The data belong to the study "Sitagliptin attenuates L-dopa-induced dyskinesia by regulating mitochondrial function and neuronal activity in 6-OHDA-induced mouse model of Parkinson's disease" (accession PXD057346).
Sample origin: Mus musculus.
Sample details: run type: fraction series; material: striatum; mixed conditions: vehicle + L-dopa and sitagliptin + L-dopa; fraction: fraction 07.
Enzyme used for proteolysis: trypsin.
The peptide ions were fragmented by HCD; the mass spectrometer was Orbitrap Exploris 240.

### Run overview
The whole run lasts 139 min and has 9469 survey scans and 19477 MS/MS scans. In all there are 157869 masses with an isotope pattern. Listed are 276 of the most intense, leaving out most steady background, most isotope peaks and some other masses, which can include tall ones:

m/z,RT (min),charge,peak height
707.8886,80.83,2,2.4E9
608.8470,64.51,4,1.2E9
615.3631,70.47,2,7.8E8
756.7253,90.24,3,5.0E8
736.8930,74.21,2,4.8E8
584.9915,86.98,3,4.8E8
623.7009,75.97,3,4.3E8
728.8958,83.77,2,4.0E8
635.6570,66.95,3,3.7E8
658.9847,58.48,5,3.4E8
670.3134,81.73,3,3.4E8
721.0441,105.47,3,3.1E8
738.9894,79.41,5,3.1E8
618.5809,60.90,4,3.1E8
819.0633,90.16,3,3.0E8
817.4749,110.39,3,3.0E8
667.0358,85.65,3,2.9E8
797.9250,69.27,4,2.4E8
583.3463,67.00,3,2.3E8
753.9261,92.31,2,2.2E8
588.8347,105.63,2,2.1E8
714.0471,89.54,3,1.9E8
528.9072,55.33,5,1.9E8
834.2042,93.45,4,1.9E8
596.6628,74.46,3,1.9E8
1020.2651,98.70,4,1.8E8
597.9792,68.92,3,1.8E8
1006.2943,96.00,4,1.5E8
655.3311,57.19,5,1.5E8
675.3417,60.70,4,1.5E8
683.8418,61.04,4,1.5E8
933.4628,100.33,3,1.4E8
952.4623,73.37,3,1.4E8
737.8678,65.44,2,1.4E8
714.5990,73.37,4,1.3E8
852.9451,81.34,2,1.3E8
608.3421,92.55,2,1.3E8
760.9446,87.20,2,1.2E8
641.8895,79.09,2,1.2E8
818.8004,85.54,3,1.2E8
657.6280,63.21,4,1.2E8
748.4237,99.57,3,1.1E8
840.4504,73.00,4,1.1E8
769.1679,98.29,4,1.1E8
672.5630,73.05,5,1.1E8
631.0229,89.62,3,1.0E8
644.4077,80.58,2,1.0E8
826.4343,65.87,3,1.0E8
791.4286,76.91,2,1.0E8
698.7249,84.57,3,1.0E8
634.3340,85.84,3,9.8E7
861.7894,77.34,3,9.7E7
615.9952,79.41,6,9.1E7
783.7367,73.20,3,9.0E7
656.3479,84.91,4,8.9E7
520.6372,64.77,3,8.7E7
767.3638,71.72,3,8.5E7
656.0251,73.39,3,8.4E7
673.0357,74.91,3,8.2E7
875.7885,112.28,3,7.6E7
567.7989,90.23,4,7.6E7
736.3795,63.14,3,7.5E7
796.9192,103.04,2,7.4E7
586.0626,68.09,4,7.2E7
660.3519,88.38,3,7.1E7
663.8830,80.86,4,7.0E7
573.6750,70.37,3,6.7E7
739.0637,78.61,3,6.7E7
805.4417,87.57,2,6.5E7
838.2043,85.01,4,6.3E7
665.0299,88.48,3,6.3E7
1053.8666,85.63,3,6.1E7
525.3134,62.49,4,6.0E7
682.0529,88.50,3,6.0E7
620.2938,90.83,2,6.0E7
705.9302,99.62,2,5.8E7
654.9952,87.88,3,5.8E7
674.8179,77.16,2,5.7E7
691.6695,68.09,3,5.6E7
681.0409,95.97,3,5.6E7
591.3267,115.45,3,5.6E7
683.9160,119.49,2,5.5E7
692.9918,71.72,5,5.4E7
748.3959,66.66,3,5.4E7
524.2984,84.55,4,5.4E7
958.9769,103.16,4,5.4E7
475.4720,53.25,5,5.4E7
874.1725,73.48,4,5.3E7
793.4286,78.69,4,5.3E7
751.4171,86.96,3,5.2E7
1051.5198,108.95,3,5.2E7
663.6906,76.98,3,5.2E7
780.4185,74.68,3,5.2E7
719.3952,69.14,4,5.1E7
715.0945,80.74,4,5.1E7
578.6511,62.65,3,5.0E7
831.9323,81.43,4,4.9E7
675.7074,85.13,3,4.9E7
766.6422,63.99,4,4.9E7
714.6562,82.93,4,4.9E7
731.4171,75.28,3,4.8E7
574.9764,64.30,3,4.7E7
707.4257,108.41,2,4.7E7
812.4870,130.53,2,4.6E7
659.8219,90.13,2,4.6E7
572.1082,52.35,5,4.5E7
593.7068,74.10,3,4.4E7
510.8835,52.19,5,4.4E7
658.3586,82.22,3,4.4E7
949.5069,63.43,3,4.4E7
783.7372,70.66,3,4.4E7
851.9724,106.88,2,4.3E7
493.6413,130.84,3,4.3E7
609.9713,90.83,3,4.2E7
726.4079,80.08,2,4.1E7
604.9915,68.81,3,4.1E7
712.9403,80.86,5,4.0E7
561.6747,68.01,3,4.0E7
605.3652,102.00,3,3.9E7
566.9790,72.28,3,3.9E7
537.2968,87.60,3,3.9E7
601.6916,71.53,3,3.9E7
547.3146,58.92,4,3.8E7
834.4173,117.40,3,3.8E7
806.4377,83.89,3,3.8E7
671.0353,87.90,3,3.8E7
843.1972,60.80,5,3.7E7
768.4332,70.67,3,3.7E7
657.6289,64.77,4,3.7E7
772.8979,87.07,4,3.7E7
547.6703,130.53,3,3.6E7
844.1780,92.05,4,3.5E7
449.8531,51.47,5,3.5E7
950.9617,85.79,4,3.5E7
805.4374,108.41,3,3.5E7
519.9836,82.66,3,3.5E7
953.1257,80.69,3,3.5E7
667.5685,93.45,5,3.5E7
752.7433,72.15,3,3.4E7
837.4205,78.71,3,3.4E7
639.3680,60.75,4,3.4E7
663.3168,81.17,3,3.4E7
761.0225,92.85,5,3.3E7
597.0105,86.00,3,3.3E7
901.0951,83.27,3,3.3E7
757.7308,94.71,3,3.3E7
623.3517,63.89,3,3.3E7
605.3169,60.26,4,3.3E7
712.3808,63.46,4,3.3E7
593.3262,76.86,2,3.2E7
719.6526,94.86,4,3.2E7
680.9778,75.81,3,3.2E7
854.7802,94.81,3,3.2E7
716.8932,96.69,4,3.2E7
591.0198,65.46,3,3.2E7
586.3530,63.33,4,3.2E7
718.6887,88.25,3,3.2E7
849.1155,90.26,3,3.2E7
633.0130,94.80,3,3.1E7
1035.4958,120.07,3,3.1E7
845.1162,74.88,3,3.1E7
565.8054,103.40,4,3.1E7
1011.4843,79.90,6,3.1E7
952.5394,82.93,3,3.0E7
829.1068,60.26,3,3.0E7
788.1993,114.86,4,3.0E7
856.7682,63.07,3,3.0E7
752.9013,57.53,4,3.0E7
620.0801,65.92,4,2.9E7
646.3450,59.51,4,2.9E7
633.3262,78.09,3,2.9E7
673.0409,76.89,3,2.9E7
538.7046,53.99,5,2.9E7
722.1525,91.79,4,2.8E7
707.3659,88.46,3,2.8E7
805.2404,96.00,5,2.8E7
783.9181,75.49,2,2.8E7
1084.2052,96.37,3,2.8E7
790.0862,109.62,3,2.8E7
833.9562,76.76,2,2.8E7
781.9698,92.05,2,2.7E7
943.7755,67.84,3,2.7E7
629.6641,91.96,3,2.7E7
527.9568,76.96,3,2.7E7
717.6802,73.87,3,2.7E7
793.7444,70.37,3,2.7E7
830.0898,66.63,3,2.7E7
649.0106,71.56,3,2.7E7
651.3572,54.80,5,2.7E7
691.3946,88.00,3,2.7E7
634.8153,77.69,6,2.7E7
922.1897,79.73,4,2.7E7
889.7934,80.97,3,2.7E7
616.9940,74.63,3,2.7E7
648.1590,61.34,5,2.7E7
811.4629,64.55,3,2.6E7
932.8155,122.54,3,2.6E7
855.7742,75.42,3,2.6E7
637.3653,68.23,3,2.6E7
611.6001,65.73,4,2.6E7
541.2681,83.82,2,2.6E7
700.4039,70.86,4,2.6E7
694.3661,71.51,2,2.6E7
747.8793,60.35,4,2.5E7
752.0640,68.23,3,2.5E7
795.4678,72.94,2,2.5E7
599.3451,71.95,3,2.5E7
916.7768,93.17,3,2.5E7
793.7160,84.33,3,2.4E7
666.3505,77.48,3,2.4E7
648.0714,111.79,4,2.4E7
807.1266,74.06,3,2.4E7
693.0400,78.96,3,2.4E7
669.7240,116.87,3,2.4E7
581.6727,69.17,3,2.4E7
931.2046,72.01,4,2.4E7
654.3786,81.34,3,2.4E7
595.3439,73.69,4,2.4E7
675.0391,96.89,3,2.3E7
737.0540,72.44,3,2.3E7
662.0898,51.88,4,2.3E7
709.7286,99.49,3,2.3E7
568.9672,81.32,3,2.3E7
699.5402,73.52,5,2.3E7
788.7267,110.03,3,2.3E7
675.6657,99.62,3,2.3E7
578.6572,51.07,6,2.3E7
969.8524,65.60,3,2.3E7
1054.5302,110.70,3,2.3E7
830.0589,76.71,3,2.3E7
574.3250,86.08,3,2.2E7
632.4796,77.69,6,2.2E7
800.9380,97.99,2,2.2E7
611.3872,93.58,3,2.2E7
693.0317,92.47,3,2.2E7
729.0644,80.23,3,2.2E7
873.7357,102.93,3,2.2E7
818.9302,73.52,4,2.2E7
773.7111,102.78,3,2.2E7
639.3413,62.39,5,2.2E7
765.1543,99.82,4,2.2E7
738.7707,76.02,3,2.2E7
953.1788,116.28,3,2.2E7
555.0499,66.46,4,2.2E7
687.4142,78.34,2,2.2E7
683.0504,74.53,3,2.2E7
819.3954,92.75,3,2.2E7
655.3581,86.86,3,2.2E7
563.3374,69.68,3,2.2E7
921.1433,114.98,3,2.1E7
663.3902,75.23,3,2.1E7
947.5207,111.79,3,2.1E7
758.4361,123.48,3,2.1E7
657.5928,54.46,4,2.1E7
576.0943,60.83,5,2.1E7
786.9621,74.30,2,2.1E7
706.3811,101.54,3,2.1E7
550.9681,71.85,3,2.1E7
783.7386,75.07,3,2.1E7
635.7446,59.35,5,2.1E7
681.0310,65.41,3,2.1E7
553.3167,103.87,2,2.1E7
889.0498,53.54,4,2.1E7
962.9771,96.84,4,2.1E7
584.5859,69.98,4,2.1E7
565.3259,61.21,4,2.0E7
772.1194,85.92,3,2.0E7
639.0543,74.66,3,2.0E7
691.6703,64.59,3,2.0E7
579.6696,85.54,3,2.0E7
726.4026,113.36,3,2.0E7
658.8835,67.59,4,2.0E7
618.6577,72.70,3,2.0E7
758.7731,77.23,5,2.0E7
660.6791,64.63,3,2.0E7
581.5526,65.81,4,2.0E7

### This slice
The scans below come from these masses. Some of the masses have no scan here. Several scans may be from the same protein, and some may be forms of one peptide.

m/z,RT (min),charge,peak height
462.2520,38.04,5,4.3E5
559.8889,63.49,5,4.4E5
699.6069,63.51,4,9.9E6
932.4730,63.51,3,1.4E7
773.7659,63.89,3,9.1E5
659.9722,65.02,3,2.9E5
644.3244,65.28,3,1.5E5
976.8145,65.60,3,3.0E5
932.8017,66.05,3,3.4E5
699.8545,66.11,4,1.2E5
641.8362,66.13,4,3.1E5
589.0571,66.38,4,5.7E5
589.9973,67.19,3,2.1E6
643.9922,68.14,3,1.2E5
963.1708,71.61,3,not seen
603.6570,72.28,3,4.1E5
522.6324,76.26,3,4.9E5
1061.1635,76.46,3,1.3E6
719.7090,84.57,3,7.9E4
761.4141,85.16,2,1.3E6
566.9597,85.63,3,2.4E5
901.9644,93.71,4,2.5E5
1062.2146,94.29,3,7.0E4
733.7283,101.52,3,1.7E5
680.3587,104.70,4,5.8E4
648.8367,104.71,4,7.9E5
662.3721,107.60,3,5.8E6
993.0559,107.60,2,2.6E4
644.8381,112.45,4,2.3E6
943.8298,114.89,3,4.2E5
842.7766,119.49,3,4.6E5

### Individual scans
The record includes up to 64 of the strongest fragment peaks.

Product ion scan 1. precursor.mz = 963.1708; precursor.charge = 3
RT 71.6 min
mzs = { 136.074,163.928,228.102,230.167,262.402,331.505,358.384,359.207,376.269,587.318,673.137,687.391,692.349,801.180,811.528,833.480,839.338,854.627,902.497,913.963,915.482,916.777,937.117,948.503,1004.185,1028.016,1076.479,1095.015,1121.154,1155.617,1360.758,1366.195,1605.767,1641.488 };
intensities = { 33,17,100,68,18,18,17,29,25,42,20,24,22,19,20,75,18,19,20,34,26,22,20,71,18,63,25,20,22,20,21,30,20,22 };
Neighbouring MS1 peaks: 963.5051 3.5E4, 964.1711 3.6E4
Best match: (+229.16)-EIDTLNERLAGEGQAIDGAELSK(+229.16) (prob. 90%)
Peak annotations: 230.167 = intact tag; 359.207 = b1; 376.269 = y1; 587.318 = b3; 833.480 = y6; 913.963 = b15 2+; 915.482 = b6; 948.503 = y7; 1028.016 = b17 2+

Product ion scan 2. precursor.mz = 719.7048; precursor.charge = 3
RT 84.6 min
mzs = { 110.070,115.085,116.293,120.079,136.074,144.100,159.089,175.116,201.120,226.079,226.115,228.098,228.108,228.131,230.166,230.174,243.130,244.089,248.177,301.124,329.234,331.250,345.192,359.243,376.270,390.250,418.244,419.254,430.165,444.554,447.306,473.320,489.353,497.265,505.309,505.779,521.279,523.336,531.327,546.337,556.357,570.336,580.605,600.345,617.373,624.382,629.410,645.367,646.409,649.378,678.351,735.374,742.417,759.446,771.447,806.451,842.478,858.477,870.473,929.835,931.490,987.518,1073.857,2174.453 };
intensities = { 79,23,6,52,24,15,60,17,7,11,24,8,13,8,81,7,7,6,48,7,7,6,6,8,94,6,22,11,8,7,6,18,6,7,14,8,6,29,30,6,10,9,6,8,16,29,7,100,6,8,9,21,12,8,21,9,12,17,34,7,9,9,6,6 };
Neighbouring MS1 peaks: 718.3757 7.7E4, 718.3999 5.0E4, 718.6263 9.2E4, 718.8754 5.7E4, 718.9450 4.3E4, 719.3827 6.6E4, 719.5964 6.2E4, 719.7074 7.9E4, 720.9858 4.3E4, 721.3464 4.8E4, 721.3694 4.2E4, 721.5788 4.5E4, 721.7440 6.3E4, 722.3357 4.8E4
Best match: (+229.16)-STLNPQWNESFTFK(+229.16) (prob. 99%)
Peak annotations: 120.079 = imm F; 159.089 = imm W; 226.079 = internal-NE-H2O; 226.115 = internal-PQ; 228.131 = internal-LN; 230.166 = intact tag; 244.089 = internal-NE; 301.124 = internal-WN; 359.243 = y1-NH3; 376.270 = y1; 390.250 = a2; 418.244 = b2; 430.165 = internal-WNE; 523.336 = y2; 531.327 = b3; 617.373 = a4; 624.382 = y3; 645.367 = b4; 742.417 = b5; 771.447 = y4; 842.478 = a6; 858.477 = y5; 870.473 = b6; 987.518 = y6

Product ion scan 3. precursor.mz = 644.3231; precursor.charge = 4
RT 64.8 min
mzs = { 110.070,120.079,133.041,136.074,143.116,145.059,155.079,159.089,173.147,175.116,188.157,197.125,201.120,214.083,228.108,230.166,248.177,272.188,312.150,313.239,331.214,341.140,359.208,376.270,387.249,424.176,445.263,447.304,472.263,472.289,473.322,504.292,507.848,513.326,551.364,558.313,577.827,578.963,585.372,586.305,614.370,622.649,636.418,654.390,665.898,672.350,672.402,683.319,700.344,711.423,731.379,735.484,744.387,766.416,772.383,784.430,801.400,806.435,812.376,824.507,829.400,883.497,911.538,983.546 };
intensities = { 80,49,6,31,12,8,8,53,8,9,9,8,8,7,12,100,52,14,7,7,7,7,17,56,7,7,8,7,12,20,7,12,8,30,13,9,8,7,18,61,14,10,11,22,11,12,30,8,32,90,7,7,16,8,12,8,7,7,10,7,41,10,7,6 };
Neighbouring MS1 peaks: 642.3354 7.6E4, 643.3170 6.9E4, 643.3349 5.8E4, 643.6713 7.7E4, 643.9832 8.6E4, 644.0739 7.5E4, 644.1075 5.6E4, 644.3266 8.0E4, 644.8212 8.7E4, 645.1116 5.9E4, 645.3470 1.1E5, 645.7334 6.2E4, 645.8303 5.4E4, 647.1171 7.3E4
Best match: (+229.16)-GQGNWGPPGGEM(+15.99)TFSIPTHK(+229.16) isolated at M+2 (prob. 70%) / (+229.16)-GQGNWGPP(+15.99)GGEMTFSIPTHK(+229.16) isolated at M+2 (prob. 15%)
The fragments leave the site open.
Peak annotations (best match): 110.070 = imm H; 120.079 = imm F; 155.079 = internal-GP; 159.089 = imm W; 201.120 = internal-SI; 230.166 = intact tag; 341.140 = internal-PGGE; 376.270 = y1; 387.249 = a2; 472.263 = b3; 513.326 = y2; 558.313 = a4; 586.305 = b4; 614.370 = y3; 711.423 = y4; 744.387 = a5; 772.383 = b5; 812.376 = b6-NH3; 824.507 = y5; 829.400 = b6; 911.538 = y6

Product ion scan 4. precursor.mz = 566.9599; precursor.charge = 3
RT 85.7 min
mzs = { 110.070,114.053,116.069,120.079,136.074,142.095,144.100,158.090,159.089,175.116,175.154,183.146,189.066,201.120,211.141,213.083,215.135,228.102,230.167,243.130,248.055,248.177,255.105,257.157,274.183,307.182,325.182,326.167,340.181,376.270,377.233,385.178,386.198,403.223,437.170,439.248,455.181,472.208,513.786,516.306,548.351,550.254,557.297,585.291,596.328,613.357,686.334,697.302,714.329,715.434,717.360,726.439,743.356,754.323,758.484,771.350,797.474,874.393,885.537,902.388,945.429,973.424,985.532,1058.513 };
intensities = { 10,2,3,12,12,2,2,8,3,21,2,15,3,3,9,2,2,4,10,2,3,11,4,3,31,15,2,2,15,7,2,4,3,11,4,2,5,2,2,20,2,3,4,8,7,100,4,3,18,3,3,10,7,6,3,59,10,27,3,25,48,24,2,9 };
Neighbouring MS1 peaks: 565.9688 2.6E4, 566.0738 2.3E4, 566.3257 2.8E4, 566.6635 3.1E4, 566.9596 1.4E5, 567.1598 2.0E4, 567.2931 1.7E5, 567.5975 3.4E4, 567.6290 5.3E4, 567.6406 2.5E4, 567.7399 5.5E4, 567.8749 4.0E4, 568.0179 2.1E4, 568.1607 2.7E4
Best match: (+42.01)-ADRSLEGMALPLEVR (prob. 99%)
Peak annotations: 114.053 = b1; 158.090 = y1-NH3; 175.116 = y1; 183.146 = internal-LP-CO; 189.066 = internal-GM; 201.120 = internal-SL; 211.141 = internal-LP; 215.135 = internal-LE-CO; 243.130 = internal-LE; 257.157 = y2-NH3; 274.183 = y2; 307.182 = y5 2+; 340.181 = internal-PLE; 385.178 = b3; 386.198 = y3-NH3; 403.223 = y3; 439.248 = internal-PLEV; 455.181 = b4-NH3; 472.208 = b4; 516.306 = y4; 557.297 = a5; 585.291 = b5; 596.328 = y5-NH3; 613.357 = y5; 686.334 = a6; 697.302 = b6-NH3; 714.329 = b6; 726.439 = y6; 743.356 = a7; 754.323 = b7-NH3; 771.350 = b7; 797.474 = y7; 874.393 = a8; 902.388 = b8; 945.429 = a9; 973.424 = b9; 985.532 = y9

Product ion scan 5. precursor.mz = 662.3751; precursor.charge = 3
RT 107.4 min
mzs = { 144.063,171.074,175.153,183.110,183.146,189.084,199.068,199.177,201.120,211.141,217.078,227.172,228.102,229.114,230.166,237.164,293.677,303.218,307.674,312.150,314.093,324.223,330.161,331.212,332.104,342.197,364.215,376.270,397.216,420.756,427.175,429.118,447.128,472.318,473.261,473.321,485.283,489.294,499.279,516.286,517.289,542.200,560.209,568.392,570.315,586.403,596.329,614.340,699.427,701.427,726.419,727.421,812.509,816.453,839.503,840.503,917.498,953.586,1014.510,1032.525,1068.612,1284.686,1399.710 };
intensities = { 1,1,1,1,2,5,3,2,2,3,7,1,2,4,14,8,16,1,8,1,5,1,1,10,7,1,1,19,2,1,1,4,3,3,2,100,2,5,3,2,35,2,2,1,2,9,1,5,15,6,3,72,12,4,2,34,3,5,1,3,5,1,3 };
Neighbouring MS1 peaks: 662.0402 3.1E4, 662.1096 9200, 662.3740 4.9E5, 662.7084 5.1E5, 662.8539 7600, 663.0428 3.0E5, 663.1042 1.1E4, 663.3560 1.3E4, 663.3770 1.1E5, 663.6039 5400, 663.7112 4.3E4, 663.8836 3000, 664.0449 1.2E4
Best match: (+229.16)-TWPLILDTDDLPK(+229.16) (prob. 99%)
Peak annotations: 183.146 = internal-PL-CO; 189.084 = internal-DT-CO; 199.068 = internal-DT-H2O; 199.177 = internal-LI-CO; 201.120 = internal-LD-CO; 211.141 = internal-PL; 217.078 = internal-DT; 227.172 = internal-LI; 229.114 = internal-LD; 230.166 = intact tag; 237.164 = y2 2+; 303.218 = a1; 312.150 = internal-LDT-H2O; 314.093 = internal-DTD-H2O; 324.223 = internal-PLI; 330.161 = internal-LDT; 331.212 = b1; 332.104 = internal-DTD; 342.197 = internal-ILD; 376.270 = y1; 397.216 = internal-WPL; 447.128 = internal-DTDD; 473.321 = y2; 489.294 = a2; 499.279 = b2-H2O; 517.289 = b2; 568.392 = y3-H2O; 586.403 = y3; 596.329 = b3-H2O; 614.340 = b3; 699.427 = a4; 701.427 = y4; 727.421 = b4; 812.509 = a5; 816.453 = y5; 840.503 = b5; 917.498 = y6; 953.586 = b6; 1014.510 = y7-H2O; 1032.525 = y7; 1068.612 = b7; 1284.686 = b9; 1399.710 = b10

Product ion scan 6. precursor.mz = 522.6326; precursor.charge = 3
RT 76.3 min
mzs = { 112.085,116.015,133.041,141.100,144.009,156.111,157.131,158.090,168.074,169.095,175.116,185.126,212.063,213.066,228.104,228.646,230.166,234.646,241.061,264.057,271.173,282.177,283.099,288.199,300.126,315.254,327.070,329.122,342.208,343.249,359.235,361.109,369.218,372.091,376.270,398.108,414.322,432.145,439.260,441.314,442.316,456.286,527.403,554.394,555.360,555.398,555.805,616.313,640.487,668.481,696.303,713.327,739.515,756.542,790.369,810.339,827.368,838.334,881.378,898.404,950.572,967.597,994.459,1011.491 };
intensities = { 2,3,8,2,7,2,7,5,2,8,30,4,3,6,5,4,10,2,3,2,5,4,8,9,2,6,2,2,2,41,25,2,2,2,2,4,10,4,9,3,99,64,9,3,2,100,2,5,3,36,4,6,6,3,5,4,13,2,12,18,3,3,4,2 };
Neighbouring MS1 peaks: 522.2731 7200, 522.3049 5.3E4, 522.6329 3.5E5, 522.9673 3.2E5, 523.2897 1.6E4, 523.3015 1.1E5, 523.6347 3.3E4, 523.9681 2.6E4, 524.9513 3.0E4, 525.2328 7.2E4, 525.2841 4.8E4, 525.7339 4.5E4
Best match: (+229.16)-LVILANN(-17.03)C(+57.02)PALR (prob. 75%)
Peak annotations: 112.085 = imm R-NH3; 133.041 = imm C(cam); 141.100 = internal-PA-CO; 157.131 = internal-LA-CO; 158.090 = y1-NH3; 169.095 = internal-PA; 175.116 = y1; 185.126 = internal-LA; 212.063 = internal-NN(-17.03); 228.646 = y4 2+; 230.166 = intact tag; 271.173 = y2-NH3; 282.177 = internal-PAL; 283.099 = internal-ANN(-17.03); 288.199 = y2; 315.254 = a1; 329.122 = internal-C(+57.02)PA; 342.208 = y3-NH3; 343.249 = b1; 359.235 = y3; 372.091 = internal-NN(-17.03)C(+57.02); 414.322 = a2; 439.260 = y4-NH3; 442.316 = b2; 456.286 = y4; 527.403 = a3; 555.398 = b3; 616.313 = y5; 640.487 = a4; 668.481 = b4; 696.303 = y6-NH3; 713.327 = y6; 739.515 = b5; 810.339 = y7-NH3; 827.368 = y7; 881.378 = y8-NH3; 898.404 = y8; 950.572 = b7; 994.459 = y9-NH3; 1011.491 = y9

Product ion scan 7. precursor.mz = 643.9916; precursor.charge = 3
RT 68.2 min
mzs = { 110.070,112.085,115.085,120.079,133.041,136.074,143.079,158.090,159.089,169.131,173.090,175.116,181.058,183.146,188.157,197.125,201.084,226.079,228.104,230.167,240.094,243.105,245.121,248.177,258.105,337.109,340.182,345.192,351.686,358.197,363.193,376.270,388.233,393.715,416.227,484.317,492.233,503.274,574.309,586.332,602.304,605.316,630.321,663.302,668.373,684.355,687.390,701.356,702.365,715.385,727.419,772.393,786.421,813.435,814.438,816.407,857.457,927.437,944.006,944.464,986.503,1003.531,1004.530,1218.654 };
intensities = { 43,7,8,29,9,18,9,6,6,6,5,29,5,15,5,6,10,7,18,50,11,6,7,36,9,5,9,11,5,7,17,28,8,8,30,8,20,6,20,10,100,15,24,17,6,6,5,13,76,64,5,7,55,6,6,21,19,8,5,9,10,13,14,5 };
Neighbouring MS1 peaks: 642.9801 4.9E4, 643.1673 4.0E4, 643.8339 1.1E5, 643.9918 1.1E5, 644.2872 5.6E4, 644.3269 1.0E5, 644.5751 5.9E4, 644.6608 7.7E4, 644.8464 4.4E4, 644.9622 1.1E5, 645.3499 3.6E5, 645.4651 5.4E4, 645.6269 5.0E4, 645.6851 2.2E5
Best match: (+229.16)-DAWIAAEQNPIETSR (prob. 99%)
Peak annotations: 112.085 = imm R-NH3; 115.085 = internal-AA-CO; 143.079 = internal-AA; 158.090 = y1-NH3; 159.089 = imm W; 173.090 = internal-AE-CO; 175.116 = y1; 201.084 = internal-AE; 230.167 = intact tag; 240.094 = internal-EQ-H2O; 243.105 = internal-QN; 245.121 = y2-NH3; 258.105 = internal-EQ; 340.182 = internal-PIE; 345.192 = b1; 351.686 = y6 2+; 363.193 = y3; 388.233 = a2; 416.227 = b2; 492.233 = y4; 574.309 = a3; 602.304 = b3; 605.316 = y5; 684.355 = y6-H2O; 687.390 = a4; 702.365 = y6; 715.385 = b4; 786.421 = b5; 816.407 = y7; 857.457 = b6; 927.437 = y8-NH3; 944.464 = y8; 986.503 = b7

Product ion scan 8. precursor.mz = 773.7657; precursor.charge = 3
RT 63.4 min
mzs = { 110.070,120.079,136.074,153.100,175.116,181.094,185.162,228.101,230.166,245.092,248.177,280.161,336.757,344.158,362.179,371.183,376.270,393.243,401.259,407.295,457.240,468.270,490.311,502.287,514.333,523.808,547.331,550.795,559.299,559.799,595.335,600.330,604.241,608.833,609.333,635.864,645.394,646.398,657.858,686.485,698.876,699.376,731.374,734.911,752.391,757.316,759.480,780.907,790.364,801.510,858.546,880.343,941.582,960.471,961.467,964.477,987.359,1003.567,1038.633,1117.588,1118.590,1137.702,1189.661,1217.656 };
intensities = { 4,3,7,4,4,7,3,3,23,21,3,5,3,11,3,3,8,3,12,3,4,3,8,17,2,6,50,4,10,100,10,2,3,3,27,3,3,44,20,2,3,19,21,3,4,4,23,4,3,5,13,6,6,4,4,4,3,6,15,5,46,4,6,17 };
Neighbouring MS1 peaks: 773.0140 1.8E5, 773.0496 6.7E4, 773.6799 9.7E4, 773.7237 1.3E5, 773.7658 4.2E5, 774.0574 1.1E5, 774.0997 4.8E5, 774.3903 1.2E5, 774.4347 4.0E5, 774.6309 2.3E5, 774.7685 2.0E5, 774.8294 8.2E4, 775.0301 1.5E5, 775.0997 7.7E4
Best match: (+229.16)-VK(+229.16)DSDDVPM(+15.99)VLVGNK(+229.16) (prob. 99%)
Peak annotations: 230.166 = intact tag; 245.092 = internal-PM(+15.99); 344.158 = internal-VPM(+15.99); 376.270 = y1; 401.259 = b3 2+; 457.240 = internal-PM(+15.99)VL; 490.311 = y2; 502.287 = b5 2+; 547.331 = y3; 550.795 = b6-H2O 2+; 559.799 = b6 2+; 600.330 = b7-H2O 2+; 609.333 = b7 2+; 646.398 = y4; 657.858 = b8 2+; 686.485 = b2; 731.374 = b9 2+; 759.480 = y5; 780.907 = b10 2+; 801.510 = b3; 858.546 = y6; 941.582 = y7-CH4SO; 1003.567 = b5; 1038.633 = y8-CH4SO; 1118.590 = b6; 1137.702 = y9-CH4SO; 1189.661 = a7; 1217.656 = b7

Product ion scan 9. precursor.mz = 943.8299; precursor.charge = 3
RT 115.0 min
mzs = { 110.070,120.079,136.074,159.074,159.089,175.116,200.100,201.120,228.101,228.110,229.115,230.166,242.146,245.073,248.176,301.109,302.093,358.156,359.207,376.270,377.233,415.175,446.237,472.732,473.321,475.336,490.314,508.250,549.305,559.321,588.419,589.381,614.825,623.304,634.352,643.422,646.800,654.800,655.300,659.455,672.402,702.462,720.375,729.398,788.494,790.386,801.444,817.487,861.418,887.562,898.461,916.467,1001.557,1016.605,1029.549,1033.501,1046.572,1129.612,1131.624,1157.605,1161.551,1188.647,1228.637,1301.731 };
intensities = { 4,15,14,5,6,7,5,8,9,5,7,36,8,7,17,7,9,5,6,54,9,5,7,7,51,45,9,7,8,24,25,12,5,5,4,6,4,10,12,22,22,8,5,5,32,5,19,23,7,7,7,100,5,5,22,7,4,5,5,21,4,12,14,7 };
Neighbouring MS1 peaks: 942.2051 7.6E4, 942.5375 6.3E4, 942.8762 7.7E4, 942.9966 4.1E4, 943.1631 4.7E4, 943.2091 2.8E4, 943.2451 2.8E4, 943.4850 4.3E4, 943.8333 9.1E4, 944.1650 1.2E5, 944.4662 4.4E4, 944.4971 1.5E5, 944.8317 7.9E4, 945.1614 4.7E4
Best match: (+229.16)-ESLLEDIQANN(+0.98)ALGDEVEAIVK(+229.16) (prob. 45%) / (+229.16)-ESLLEDIQAN(+0.98)NALGDEVEAIVK(+229.16) (prob. 35%) / (+229.16)-ESLLEDIQANNALGDEVEAIVK(+229.16) isolated at M+1 (prob. 5%)
The extra dalton could be deamidation or an isotope peak.
Peak annotations (best match): 200.100 = internal-QA; 201.120 = internal-SL; 229.115 = internal-DI; 230.166 = intact tag; 242.146 = internal-IQ; 245.073 = internal-ED; 301.109 = internal-ANN(+0.98); 302.093 = internal-GDE; 358.156 = internal-LED; 359.207 = b1; 376.270 = y1; 415.175 = internal-LGDE; 446.237 = b2; 475.336 = y2; 559.321 = b3; 588.419 = y3; 659.455 = y4; 672.402 = b4; 788.494 = y5; 801.444 = b5; 887.562 = y6; 898.461 = b6-H2O; 916.467 = b6; 1001.557 = a7; 1016.605 = y7; 1029.549 = b7; 1129.612 = a8; 1131.624 = y8; 1157.605 = b8; 1188.647 = y9; 1228.637 = b9; 1301.731 = y10

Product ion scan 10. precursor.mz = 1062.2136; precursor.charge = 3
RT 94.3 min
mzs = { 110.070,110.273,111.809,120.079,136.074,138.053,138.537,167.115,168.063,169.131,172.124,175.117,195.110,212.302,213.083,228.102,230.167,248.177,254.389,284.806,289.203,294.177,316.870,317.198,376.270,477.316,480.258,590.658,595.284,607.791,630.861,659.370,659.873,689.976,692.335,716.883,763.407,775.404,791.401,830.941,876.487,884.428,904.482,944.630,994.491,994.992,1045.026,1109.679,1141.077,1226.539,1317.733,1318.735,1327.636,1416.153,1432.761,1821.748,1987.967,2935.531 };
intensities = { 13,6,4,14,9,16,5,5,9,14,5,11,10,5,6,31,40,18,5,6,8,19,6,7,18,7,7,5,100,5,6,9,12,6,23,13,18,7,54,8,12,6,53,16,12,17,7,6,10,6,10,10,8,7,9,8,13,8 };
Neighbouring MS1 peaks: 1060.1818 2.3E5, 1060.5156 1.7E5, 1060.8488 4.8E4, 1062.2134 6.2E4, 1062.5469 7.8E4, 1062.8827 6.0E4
Best match: (+229.16)-SYDPVLPPVPDDIDDEEDSVK(+229.16)IIR (prob. 99%)
Peak annotations: 136.074 = imm Y; 167.115 = internal-PP-CO; 175.117 = y1; 195.110 = internal-PP; 213.083 = internal-DP; 230.167 = intact tag; 289.203 = a1; 294.177 = internal-PPV; 317.198 = b1; 480.258 = b2; 595.284 = b3; 659.370 = y9 2+; 659.873 = y9 2+ iso1; 692.335 = b4; 716.883 = y10 2+; 763.407 = a5; 791.401 = b5; 830.941 = y12 2+; 876.487 = a6; 904.482 = b6; 944.630 = y6; 994.491 = y15 2+; 994.992 = y15 2+ iso1; 1141.077 = y18 2+; 1317.733 = y9; 1318.735 = y9 iso1; 1432.761 = y10; 1987.967 = y15

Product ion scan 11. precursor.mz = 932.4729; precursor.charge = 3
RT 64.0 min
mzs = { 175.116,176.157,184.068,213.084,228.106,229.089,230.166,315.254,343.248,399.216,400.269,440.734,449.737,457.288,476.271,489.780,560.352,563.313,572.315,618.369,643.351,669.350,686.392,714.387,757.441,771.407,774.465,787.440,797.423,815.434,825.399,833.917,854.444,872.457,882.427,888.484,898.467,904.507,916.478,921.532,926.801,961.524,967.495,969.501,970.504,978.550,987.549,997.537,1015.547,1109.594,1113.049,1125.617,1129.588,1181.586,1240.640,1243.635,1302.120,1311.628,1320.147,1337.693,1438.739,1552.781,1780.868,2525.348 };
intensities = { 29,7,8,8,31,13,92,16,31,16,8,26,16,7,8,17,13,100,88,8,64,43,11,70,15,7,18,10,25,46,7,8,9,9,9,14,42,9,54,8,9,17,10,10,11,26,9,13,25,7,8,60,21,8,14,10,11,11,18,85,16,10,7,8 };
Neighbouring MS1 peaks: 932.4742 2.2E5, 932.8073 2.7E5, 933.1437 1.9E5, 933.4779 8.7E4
Best match: (+229.16)-IGGDAATTVNNNTPDFGFGGQK(+229.16)R (prob. 99%)
Peak annotations: 175.116 = y1; 213.084 = internal-PD; 229.089 = internal-NN; 230.166 = intact tag; 315.254 = a1; 343.248 = b1; 400.269 = b2; 457.288 = b3; 489.780 = y7 2+; 563.313 = y8 2+; 572.315 = b4; 643.351 = b5; 669.350 = y10 2+; 686.392 = a6; 714.387 = b6; 757.441 = y5-NH3; 774.465 = y5; 787.440 = a7; 797.423 = b7-H2O; 815.434 = b7; 825.399 = y13-NH3 2+; 833.917 = y13 2+; 882.427 = y14-NH3 2+; 888.484 = a8; 898.467 = b8-H2O; 904.507 = y6-NH3; 916.478 = b8; 921.532 = y6; 926.801 = precursor-NH3 3+; 961.524 = y7-NH3; 978.550 = y7; 987.549 = a9; 997.537 = b9-H2O; 1015.547 = b9; 1125.617 = y8; 1129.588 = b10; 1240.640 = y9; 1243.635 = b11; 1337.693 = y10; 1438.739 = y11; 1552.781 = y12; 1780.868 = y14

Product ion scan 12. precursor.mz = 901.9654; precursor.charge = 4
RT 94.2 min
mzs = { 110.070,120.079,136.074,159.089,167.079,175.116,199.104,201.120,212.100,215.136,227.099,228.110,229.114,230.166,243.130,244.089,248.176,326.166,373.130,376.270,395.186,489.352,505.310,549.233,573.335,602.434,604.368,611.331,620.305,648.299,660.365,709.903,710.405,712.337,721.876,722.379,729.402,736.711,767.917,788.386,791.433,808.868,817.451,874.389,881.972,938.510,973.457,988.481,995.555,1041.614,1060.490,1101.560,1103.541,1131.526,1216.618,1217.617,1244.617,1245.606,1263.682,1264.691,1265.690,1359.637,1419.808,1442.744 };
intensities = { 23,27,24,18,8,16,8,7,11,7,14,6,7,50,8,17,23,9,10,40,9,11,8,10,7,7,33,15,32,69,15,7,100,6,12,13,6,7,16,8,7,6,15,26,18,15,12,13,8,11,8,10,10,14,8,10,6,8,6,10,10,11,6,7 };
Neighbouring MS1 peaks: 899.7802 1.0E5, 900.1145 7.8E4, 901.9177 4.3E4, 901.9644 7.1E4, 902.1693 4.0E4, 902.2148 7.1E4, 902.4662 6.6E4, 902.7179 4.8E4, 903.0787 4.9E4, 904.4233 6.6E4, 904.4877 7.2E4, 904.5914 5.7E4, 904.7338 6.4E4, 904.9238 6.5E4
Best match: RDNYVPEVSALDQEIIEVDPDTK(+229.16)EMLK(+229.16) (prob. 99%)
Peak annotations: 136.074 = imm Y; 199.104 = internal-PE-CO; 201.120 = internal-EV-CO; 215.136 = internal-EI-CO; 227.099 = internal-PE; 229.114 = internal-EV; 230.166 = intact tag; 243.130 = internal-EI; 244.089 = internal-DQ; 326.166 = internal-VPE; 373.130 = internal-DQE; 376.270 = y1; 489.352 = y2; 549.233 = b4; 604.368 = y6 2+; 620.305 = a5; 648.299 = b5; 710.405 = y8 2+; 767.917 = y9 2+; 808.868 = b14 2+; 817.451 = y10 2+; 874.389 = b7; 881.972 = y11 2+; 938.510 = y12 2+; 973.457 = b8; 1060.490 = b9; 1131.526 = b10; 1216.618 = a11; 1217.617 = a11 iso1; 1244.617 = b11; 1359.637 = b12; 1419.808 = y8

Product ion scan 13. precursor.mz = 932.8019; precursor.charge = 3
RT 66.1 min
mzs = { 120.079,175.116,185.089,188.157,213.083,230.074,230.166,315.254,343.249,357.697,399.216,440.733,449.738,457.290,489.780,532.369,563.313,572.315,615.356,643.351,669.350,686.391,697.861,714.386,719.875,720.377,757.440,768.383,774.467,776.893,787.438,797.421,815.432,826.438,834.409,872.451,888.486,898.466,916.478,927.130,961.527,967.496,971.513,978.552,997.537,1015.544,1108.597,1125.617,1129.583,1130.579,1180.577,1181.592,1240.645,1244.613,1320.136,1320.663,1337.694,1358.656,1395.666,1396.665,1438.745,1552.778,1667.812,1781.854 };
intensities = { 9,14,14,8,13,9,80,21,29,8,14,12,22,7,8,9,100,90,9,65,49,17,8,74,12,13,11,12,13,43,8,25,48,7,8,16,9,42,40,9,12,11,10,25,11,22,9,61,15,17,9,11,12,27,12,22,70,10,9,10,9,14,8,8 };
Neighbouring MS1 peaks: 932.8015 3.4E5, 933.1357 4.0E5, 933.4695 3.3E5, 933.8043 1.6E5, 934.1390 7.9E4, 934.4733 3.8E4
Against scan 11, this peptide measures about 0.99 Da heavier. Recurring here: scan 11's y7 2+, y8, y8 2+, y9, y10, y10 2+, y11 and y12. Moved by the same mass, divided by the ion's charge: scan 11's b11 to 1244.613, y13 2+ to 834.409, y14 to 1781.854.
Best match: (+229.16)-IGGDAATTVNN(+0.98)NTPDFGFGGQK(+229.16)R (prob. 99%)
Peak annotations: 120.079 = imm F; 175.116 = y1; 185.089 = internal-PD-CO; 213.083 = internal-PD; 230.074 = internal-NN(+0.98); 230.166 = intact tag; 315.254 = a1; 343.249 = b1; 457.290 = b3; 489.780 = y7 2+; 532.369 = y2; 563.313 = y8 2+; 572.315 = b4; 615.356 = a5; 643.351 = b5; 669.350 = y10 2+; 686.391 = a6; 714.386 = b6; 719.875 = y11 2+; 720.377 = y11 2+ iso1; 757.440 = y5-NH3; 768.383 = y12-NH3 2+; 774.467 = y5; 776.893 = y12 2+; 787.438 = a7; 797.421 = b7-H2O; 815.432 = b7; 834.409 = y13 2+; 888.486 = a8; 898.466 = b8-H2O; 916.478 = b8; 927.130 = precursor-NH3 3+; 961.527 = y7-NH3; 978.552 = y7; 997.537 = b9-H2O; 1015.544 = b9; 1108.597 = y8-NH3; 1125.617 = y8; 1129.583 = b10; 1130.579 = b10 iso1; 1240.645 = y9; 1244.613 = b11; 1320.663 = y10-NH3; 1337.694 = y10; 1358.656 = b12; 1438.745 = y11; 1552.778 = y12; 1667.812 = y13; 1781.854 = y14

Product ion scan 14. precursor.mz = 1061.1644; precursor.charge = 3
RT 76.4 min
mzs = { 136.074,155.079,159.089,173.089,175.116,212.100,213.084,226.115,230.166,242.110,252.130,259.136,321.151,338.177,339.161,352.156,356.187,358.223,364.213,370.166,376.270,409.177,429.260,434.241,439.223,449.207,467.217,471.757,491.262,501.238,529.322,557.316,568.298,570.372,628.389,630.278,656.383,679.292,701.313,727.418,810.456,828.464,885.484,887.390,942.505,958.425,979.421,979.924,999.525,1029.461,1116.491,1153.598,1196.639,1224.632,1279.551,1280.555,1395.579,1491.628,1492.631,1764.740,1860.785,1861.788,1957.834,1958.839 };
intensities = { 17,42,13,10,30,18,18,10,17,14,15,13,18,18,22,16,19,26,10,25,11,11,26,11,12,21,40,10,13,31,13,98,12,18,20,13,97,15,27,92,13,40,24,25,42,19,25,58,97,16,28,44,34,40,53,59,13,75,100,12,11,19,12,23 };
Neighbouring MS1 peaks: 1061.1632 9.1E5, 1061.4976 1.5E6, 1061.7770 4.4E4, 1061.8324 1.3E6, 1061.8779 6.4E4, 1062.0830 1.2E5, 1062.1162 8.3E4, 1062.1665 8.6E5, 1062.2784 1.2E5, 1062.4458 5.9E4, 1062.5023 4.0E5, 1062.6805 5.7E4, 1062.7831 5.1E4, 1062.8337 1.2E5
Best match: (+229.16)-QAQVATGGGPGAPPGSQPDYSAAWAEYYR (prob. 99%)
Peak annotations: 136.074 = imm Y; 155.079 = internal-GP; 159.089 = imm W; 173.089 = internal-AT; 175.116 = y1; 212.100 = internal-GGP; 213.084 = internal-PD; 226.115 = internal-QP; 230.166 = intact tag; 242.110 = internal-PGS; 252.130 = internal-PPG; 321.151 = y2-NH3; 338.177 = y2; 339.161 = internal-PPGS; 358.223 = b1; 370.166 = internal-PGSQ; 429.260 = b2; 467.217 = internal-PPGSQ; 501.238 = y3; 529.322 = a3; 557.316 = b3; 628.389 = a4; 630.278 = y4; 656.383 = b4; 701.313 = y5; 727.418 = b5; 810.456 = b6-H2O; 828.464 = b6; 885.484 = b7; 887.390 = y6; 942.505 = b8; 958.425 = y7; 979.421 = y17 2+; 979.924 = y17 2+ iso1; 999.525 = b9; 1029.461 = y8; 1116.491 = y9; 1153.598 = b11; 1196.639 = a12; 1224.632 = b12; 1279.551 = y10; 1280.555 = y10 iso1; 1491.628 = y12; 1492.631 = y12 iso1; 1860.785 = y16; 1861.788 = y16 iso1; 1957.834 = y17; 1958.839 = y17 iso1

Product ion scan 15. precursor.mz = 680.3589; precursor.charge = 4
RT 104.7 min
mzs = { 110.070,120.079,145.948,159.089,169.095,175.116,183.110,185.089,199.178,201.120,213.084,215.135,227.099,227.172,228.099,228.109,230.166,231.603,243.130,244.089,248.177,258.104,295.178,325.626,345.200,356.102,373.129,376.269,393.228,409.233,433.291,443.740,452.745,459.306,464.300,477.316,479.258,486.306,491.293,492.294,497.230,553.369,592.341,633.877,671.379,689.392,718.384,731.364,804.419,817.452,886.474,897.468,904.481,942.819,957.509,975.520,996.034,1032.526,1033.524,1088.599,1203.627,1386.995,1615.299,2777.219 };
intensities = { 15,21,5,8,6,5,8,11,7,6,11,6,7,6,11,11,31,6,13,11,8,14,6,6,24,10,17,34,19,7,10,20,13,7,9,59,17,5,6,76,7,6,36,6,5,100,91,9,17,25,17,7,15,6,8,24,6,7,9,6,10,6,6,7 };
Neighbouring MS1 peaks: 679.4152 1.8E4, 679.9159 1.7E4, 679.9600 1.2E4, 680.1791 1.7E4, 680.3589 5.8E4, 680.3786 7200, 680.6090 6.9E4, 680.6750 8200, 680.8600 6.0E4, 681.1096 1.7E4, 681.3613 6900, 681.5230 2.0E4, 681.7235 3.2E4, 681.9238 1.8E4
Best match: (+229.16)-YVPEVSALDQEIIEVDPDTK(+229.16) (prob. 99%)
Peak annotations: 185.089 = internal-DP-CO; 199.178 = internal-II-CO; 213.084 = internal-DP; 215.135 = internal-EI-CO; 227.099 = internal-PE; 227.172 = internal-II; 230.166 = intact tag; 243.130 = internal-EI; 244.089 = internal-DQ; 258.104 = internal-QE; 345.200 = y4 2+; 373.129 = internal-DQE; 376.269 = y1; 393.228 = b1; 459.306 = y2-H2O; 464.300 = a2; 477.316 = y2; 492.294 = b2; 592.341 = y3; 671.379 = y4-H2O; 689.392 = y4; 718.384 = b4; 804.419 = y5; 817.452 = b5; 886.474 = b6-H2O; 904.481 = b6; 957.509 = b7-H2O; 975.520 = b7; 1032.526 = y7; 1088.599 = b8; 1203.627 = b9

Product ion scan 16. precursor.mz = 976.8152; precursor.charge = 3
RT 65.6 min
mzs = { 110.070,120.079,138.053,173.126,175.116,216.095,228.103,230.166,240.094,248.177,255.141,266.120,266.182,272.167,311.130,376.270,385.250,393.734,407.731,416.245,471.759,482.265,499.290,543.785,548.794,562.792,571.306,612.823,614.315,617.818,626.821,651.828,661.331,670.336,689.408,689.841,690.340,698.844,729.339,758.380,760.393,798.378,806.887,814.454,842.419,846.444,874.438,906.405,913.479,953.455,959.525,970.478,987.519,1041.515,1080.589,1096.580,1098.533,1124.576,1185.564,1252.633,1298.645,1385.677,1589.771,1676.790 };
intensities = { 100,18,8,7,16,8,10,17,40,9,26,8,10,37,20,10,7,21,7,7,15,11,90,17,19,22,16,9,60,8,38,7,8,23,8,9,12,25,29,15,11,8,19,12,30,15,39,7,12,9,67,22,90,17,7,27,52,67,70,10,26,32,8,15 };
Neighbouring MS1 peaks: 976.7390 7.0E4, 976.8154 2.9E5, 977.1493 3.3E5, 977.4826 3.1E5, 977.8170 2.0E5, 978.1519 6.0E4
Best match: unidentified

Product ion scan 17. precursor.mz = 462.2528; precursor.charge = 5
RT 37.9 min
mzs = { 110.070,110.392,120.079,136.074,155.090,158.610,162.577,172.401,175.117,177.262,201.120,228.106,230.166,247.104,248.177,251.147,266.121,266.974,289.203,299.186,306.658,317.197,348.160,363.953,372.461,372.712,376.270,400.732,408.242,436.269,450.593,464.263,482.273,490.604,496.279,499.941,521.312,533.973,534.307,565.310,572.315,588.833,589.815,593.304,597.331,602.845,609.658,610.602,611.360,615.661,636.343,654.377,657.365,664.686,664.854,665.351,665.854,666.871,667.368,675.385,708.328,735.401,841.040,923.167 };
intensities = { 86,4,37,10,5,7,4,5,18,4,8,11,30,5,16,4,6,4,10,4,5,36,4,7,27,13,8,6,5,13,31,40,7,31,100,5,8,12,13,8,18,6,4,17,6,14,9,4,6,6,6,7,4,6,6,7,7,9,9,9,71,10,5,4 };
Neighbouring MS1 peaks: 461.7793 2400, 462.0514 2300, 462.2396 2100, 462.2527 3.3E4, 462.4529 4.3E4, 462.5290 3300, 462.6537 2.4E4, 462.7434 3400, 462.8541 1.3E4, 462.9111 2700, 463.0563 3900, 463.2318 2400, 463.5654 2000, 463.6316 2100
Best match: (+229.16)-SFEDIHQYREQIK(+229.16)R (prob. 90%)
Peak annotations: 110.070 = imm H; 120.079 = imm F; 136.074 = imm Y; 175.117 = y1; 230.166 = intact tag; 251.147 = internal-IH; 266.121 = internal-HQ; 289.203 = a1; 317.197 = b1; 436.269 = a2; 450.593 = y8 3+; 464.263 = b2; 496.279 = y9 3+; 521.312 = y6-NH3 2+; 533.973 = y10 3+; 534.307 = y10 3+ iso1; 565.310 = a3; 572.315 = y11 3+; 593.304 = b3; 602.845 = y7-NH3 2+; 611.360 = y7 2+; 666.871 = y8-NH3 2+; 667.368 = y8-NH3 2+ iso1; 675.385 = y8 2+; 708.328 = b4; 735.401 = y9-NH3 2+

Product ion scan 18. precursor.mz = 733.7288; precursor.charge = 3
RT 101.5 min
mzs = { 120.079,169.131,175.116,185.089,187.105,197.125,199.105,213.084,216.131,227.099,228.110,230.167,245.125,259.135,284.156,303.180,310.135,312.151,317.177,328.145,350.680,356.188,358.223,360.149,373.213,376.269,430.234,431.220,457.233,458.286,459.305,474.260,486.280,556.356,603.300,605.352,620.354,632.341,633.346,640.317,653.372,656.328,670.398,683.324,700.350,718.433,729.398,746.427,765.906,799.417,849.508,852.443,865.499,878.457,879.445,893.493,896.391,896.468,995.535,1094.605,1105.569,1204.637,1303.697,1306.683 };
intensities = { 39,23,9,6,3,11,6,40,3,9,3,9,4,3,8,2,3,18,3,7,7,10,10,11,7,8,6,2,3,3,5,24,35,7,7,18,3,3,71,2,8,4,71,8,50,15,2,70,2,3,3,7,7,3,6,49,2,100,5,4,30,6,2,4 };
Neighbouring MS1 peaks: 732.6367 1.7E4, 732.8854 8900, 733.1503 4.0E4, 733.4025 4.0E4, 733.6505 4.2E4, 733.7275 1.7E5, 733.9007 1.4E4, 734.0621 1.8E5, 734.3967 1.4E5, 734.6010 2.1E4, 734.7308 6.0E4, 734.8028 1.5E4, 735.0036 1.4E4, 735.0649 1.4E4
Best match: (+229.16)-QQFIFPDVVPVPETPTR (prob. 99%)
Peak annotations: 120.079 = imm F; 169.131 = internal-VP-CO; 175.116 = y1; 185.089 = internal-PD-CO; 197.125 = internal-VP; 199.105 = internal-TP; 213.084 = internal-PD; 227.099 = internal-PE; 230.167 = intact tag; 245.125 = internal-FP; 259.135 = y2-NH3; 310.135 = internal-PET-H2O; 312.151 = internal-PDV; 328.145 = internal-PET; 350.680 = y6 2+; 356.188 = y3-NH3; 358.223 = b1; 360.149 = internal-FPD; 373.213 = y3; 457.233 = y4-NH3; 458.286 = a2; 474.260 = y4; 486.280 = b2; 603.300 = y5; 605.352 = a3; 633.346 = b3; 683.324 = y6-NH3; 700.350 = y6; 718.433 = a4; 729.398 = b4-NH3; 746.427 = b4; 799.417 = y7; 865.499 = a5; 878.457 = y8-H2O; 879.445 = y8-NH3; 893.493 = b5; 896.468 = y8; 995.535 = y9; 1094.605 = y10; 1105.569 = b7; 1204.637 = b8; 1303.697 = b9; 1306.683 = y12

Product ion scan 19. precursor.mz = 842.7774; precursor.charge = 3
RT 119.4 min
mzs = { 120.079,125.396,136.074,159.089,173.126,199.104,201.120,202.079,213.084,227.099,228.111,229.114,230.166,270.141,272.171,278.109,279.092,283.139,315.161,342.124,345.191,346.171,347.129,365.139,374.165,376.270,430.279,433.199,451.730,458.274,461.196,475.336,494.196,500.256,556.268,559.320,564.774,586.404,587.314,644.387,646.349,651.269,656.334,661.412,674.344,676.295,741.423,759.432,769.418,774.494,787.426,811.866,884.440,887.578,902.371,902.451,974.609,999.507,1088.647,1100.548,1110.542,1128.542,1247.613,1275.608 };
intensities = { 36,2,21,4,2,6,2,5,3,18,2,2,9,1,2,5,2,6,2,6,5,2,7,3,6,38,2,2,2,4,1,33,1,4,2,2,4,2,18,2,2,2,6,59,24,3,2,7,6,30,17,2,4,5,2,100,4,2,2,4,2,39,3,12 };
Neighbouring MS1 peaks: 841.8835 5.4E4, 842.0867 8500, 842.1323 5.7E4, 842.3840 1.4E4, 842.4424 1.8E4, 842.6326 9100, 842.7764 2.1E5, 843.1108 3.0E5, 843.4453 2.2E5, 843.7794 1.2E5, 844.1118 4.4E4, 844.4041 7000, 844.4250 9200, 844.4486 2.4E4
Best match: (+229.16)-DLESIDPEFYNSLIWVK(+229.16) (prob. 99%)
Peak annotations: 120.079 = imm F; 136.074 = imm Y; 159.089 = imm W; 173.126 = internal-SI-CO; 199.104 = internal-PE-CO; 201.120 = internal-SI; 202.079 = internal-NS; 213.084 = internal-DP; 227.099 = internal-PE; 229.114 = internal-ID; 230.166 = intact tag; 278.109 = internal-YN; 315.161 = internal-NSL; 342.124 = internal-DPE; 345.191 = b1; 347.129 = internal-YNS-H2O; 365.139 = internal-YNS; 374.165 = internal-PEF; 376.270 = y1; 430.279 = a2; 458.274 = b2; 475.336 = y2; 559.320 = a3; 587.314 = b3; 644.387 = y3-NH3; 646.349 = a4; 651.269 = internal-PEFYN; 656.334 = b4-H2O; 661.412 = y3; 674.344 = b4; 759.432 = a5; 769.418 = b5-H2O; 774.494 = y4; 787.426 = b5; 884.440 = b6-H2O; 887.578 = y5; 902.451 = b6; 974.609 = y6; 999.507 = b7; 1088.647 = y7; 1100.548 = a8; 1110.542 = b8-H2O; 1128.542 = b8; 1247.613 = a9; 1275.608 = b9

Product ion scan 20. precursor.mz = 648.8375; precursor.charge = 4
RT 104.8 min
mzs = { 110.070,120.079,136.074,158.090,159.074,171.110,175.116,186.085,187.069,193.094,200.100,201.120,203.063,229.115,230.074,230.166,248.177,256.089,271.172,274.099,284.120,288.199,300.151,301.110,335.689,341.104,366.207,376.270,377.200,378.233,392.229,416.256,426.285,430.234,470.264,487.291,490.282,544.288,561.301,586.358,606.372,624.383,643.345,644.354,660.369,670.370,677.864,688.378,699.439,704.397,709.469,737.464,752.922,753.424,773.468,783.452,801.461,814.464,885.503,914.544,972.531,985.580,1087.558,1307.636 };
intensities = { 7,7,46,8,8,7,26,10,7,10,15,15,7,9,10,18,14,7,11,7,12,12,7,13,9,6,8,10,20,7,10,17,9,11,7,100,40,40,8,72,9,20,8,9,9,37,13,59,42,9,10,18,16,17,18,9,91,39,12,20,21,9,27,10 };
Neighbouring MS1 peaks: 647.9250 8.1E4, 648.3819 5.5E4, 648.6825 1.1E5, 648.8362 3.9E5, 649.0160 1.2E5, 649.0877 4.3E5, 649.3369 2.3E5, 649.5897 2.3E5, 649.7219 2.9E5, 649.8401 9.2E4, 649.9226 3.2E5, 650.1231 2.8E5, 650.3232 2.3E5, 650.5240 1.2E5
Best match: (+229.16)-M(+15.99)LPTIIADNAGYDSADLVAQLR (prob. 99%)
Peak annotations: 136.074 = imm Y; 158.090 = y1-NH3; 159.074 = internal-SA; 171.110 = internal-VA; 175.116 = y1; 186.085 = internal-NA; 187.069 = internal-AD; 200.100 = internal-AQ; 201.120 = internal-DL-CO; 203.063 = internal-DS; 229.115 = internal-DL; 230.074 = internal-DN; 230.166 = intact tag; 256.089 = internal-DSA-H2O; 271.172 = y2-NH3; 274.099 = internal-DSA; 288.199 = y2; 300.151 = internal-IAD; 301.110 = internal-ADN; 377.200 = b1; 416.256 = y3; 426.285 = b2-CH4SO; 470.264 = y4-NH3; 487.291 = y4; 490.282 = b2; 544.288 = y10 2+; 586.358 = y5; 624.383 = b4-CH4SO; 670.370 = b4-H2O; 688.378 = b4; 699.439 = y6; 737.464 = b5-CH4SO; 773.468 = a5; 783.452 = b5-H2O; 801.461 = b5; 814.464 = y7; 885.503 = y8; 914.544 = b6; 972.531 = y9; 985.580 = b7; 1087.558 = y10; 1307.636 = y12

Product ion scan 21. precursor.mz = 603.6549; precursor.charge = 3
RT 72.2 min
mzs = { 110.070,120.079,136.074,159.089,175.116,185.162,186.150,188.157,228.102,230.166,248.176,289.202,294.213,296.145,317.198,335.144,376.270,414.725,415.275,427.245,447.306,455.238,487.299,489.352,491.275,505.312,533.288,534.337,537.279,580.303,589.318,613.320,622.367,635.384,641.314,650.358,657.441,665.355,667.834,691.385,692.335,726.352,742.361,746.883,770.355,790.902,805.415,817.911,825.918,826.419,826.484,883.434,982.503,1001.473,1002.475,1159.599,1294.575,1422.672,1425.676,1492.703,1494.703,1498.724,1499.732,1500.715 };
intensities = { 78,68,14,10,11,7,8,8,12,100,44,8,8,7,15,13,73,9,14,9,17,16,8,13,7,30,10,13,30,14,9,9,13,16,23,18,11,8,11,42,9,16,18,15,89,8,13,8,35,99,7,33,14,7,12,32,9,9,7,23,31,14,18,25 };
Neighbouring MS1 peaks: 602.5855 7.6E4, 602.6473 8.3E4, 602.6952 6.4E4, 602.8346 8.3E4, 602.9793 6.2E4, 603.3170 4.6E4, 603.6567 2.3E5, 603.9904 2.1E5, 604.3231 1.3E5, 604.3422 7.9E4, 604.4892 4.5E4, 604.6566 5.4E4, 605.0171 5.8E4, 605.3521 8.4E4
Best match: (+229.16)-SYGIPYIETSAK(+229.16) + a sodium ion in place of a proton (+21.982 Da) (site open) (prob. 90%)
Peak annotations: 136.074 = imm Y; 230.166 = intact tag; 289.202 = a1; 317.198 = b1; 376.270 = y1; 447.306 = y2; 534.337 = y3; 537.279 = b3; 580.303 = y8 2+; 622.367 = a4; 635.384 = y4; 650.358 = b4; 665.355 = y10 2+; 746.883 = y11 2+; 1159.599 = y8

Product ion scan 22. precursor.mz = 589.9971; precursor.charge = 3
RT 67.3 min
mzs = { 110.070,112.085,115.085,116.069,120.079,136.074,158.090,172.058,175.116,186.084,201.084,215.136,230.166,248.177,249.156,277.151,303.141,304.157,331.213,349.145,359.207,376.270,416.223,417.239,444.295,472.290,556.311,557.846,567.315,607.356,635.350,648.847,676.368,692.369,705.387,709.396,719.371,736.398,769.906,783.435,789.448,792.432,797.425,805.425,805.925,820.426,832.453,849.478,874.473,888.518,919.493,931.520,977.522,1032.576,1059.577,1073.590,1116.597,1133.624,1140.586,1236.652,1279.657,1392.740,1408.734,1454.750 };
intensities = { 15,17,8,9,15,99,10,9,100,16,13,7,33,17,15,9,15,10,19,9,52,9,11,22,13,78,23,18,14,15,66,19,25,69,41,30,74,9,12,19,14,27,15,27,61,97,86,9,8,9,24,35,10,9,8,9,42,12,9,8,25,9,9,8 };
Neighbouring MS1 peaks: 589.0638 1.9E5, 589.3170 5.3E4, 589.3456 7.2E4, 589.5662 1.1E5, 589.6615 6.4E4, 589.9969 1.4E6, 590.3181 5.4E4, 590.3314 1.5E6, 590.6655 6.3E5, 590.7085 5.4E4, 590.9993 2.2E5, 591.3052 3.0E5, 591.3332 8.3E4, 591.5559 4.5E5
Best match: (+229.16)-ELYGQVLYRLER (prob. 99%)
Peak annotations: 112.085 = imm R-NH3; 136.074 = imm Y; 158.090 = y1-NH3; 175.116 = y1; 186.084 = internal-GQ; 230.166 = intact tag; 249.156 = internal-LY-CO; 277.151 = internal-LY; 304.157 = y2; 331.213 = a1; 349.145 = internal-YGQ; 359.207 = b1; 417.239 = y3; 444.295 = a2; 472.290 = b2; 556.311 = y4-NH3; 567.315 = y9 2+; 607.356 = a3; 635.350 = b3; 648.847 = y10 2+; 676.368 = b9 2+; 692.369 = b4; 705.387 = y11 2+; 719.371 = y5-NH3; 736.398 = y5; 792.432 = a5; 820.426 = b5; 832.453 = y6-NH3; 849.478 = y6; 919.493 = b6; 931.520 = y7-NH3; 1032.576 = b7; 1059.577 = y8-NH3; 1116.597 = y9-NH3; 1133.624 = y9; 1279.657 = y10-NH3; 1392.740 = y11-NH3

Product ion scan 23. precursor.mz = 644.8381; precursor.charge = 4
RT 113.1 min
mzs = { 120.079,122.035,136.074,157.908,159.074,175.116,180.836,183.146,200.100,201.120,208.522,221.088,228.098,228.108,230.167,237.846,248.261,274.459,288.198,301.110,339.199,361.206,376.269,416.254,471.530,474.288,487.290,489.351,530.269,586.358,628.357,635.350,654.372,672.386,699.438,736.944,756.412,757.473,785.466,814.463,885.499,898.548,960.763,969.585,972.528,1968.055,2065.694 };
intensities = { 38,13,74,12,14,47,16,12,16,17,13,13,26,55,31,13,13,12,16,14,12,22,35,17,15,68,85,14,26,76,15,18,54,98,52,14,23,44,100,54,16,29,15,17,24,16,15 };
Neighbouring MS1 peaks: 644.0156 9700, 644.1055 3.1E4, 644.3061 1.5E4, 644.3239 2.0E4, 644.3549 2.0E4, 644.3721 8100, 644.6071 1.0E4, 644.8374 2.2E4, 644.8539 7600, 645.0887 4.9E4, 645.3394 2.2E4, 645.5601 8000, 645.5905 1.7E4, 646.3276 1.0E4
Compared with scan 20, this peptide measures about 16.00 Da lighter. Shared peaks include that scan's y2, y3, y4, y5, y6, y7, y8 and y9. Shifted by that mass: that scan's b1 to 361.206, b2 to 474.288, b4 to 672.386, b5 to 785.466, b6 to 898.548.
Best match: (+229.16)-MLPTIIADNAGYDSADLVAQLR (prob. 99%)
Peak annotations: 136.074 = imm Y; 159.074 = internal-SA; 175.116 = y1; 200.100 = internal-AQ; 221.088 = internal-GY; 230.167 = intact tag; 288.198 = y2; 301.110 = internal-ADN; 361.206 = b1; 416.254 = y3; 474.288 = b2; 487.290 = y4; 586.358 = y5; 654.372 = b4-H2O; 672.386 = b4; 699.438 = y6; 757.473 = a5; 785.466 = b5; 814.463 = y7; 885.499 = y8; 898.548 = b6; 969.585 = b7; 972.528 = y9

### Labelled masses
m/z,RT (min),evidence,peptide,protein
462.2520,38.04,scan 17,(+229.16)-SFEDIHQYREQIK(+229.16)R,Hras
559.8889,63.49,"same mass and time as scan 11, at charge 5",(+229.16)-IGGDAATTVNNNTPDFGFGGQK(+229.16)R,Khsrp
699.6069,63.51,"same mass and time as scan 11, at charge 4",(+229.16)-IGGDAATTVNNNTPDFGFGGQK(+229.16)R,Khsrp
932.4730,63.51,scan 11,(+229.16)-IGGDAATTVNNNTPDFGFGGQK(+229.16)R,Khsrp
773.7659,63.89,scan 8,(+229.16)-VK(+229.16)DSDDVPM(+15.99)VLVGNK(+229.16),Hras (or a close relative)
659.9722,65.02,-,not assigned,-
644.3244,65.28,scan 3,(+229.16)-GQGNWGPPGGEM(+15.99)TFSIPTHK(+229.16) isolated at M+2 (site uncertain),Khsrp
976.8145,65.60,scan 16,not assigned,-
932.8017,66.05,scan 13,(+229.16)-IGGDAATTVNN(+0.98)NTPDFGFGGQK(+229.16)R,Khsrp
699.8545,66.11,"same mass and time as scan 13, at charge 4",(+229.16)-IGGDAATTVNN(+0.98)NTPDFGFGGQK(+229.16)R,Khsrp
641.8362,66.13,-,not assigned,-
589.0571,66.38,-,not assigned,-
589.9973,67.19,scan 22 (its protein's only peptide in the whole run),(+229.16)-ELYGQVLYRLER,Srp72 (rests on one peptide)
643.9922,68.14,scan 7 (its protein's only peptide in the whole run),(+229.16)-DAWIAAEQNPIETSR,Znf106 (rests on one peptide)
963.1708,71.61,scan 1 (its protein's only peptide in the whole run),(+229.16)-EIDTLNERLAGEGQAIDGAELSK(+229.16),Wdr37 (rests on one peptide)
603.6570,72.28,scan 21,"(+229.16)-SYGIPYIETSAK(+229.16) plus a sodium ion in place of a proton (+21.982 Da), site not determined",Hras
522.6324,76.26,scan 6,(+229.16)-LVILANN(-17.03)C(+57.02)PALR (uncertain),"Rpl30, if the peptide is right"
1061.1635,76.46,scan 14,(+229.16)-QAQVATGGGPGAPPGSQPDYSAAWAEYYR,Khsrp
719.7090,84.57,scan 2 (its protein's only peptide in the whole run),(+229.16)-STLNPQWNESFTFK(+229.16),Prkca (rests on one peptide)
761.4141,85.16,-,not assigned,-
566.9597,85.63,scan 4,(+42.01)-ADRSLEGMALPLEVR,Dip2c
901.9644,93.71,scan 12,RDNYVPEVSALDQEIIEVDPDTK(+229.16)EMLK(+229.16),Rps17
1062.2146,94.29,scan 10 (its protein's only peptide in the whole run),(+229.16)-SYDPVLPPVPDDIDDEEDSVK(+229.16)IIR,Mpp7 (rests on one peptide)
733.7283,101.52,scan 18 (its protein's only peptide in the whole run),(+229.16)-QQFIFPDVVPVPETPTR,Ksr2 (rests on one peptide)
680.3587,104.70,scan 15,(+229.16)-YVPEVSALDQEIIEVDPDTK(+229.16),Rps17
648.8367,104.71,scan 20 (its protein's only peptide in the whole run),(+229.16)-M(+15.99)LPTIIADNAGYDSADLVAQLR,Cct2 (rests on one peptide)
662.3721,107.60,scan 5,(+229.16)-TWPLILDTDDLPK(+229.16),Dip2c
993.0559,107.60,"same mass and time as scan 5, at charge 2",(+229.16)-TWPLILDTDDLPK(+229.16),Dip2c
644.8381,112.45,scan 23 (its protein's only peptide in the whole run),(+229.16)-MLPTIIADNAGYDSADLVAQLR,Cct2 (rests on one peptide)
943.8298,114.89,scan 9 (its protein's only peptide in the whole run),(+229.16)-ESLLEDIQANN(+0.98)ALGDEVEAIVK(+229.16) (uncertain),Shroom2 (rests on one peptide)
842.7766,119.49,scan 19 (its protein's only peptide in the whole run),(+229.16)-DLESIDPEFYNSLIWVK(+229.16),Itch (rests on one peptide)

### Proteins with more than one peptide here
- Scans 3, 11, 13 and 14: 3 peptides of Far upstream element-binding protein 2 (Khsrp, Q3U0V1). These scans cover residues 89-111, 417-436 and 656-684 of its 748 residues.
- Scans 4 and 5: 2 peptides of Disco interacting protein 2 homolog C (Dip2c, E9PWR4). These scans cover residues 2-16 and 1108-1120 of its 1557 residues.
- Scans 8, 17 and 21: 3 peptides of GTPase HRas (Hras, Q61411). These scans cover residues 89-117 and 136-147 of its 189 residues. 1 of the peptides could also come from a close relative.
- Scans 12 and 15: 2 peptides of Small ribosomal subunit protein eS17 (Rps17, P63276). These scans cover residues 81-107 of its 135 residues.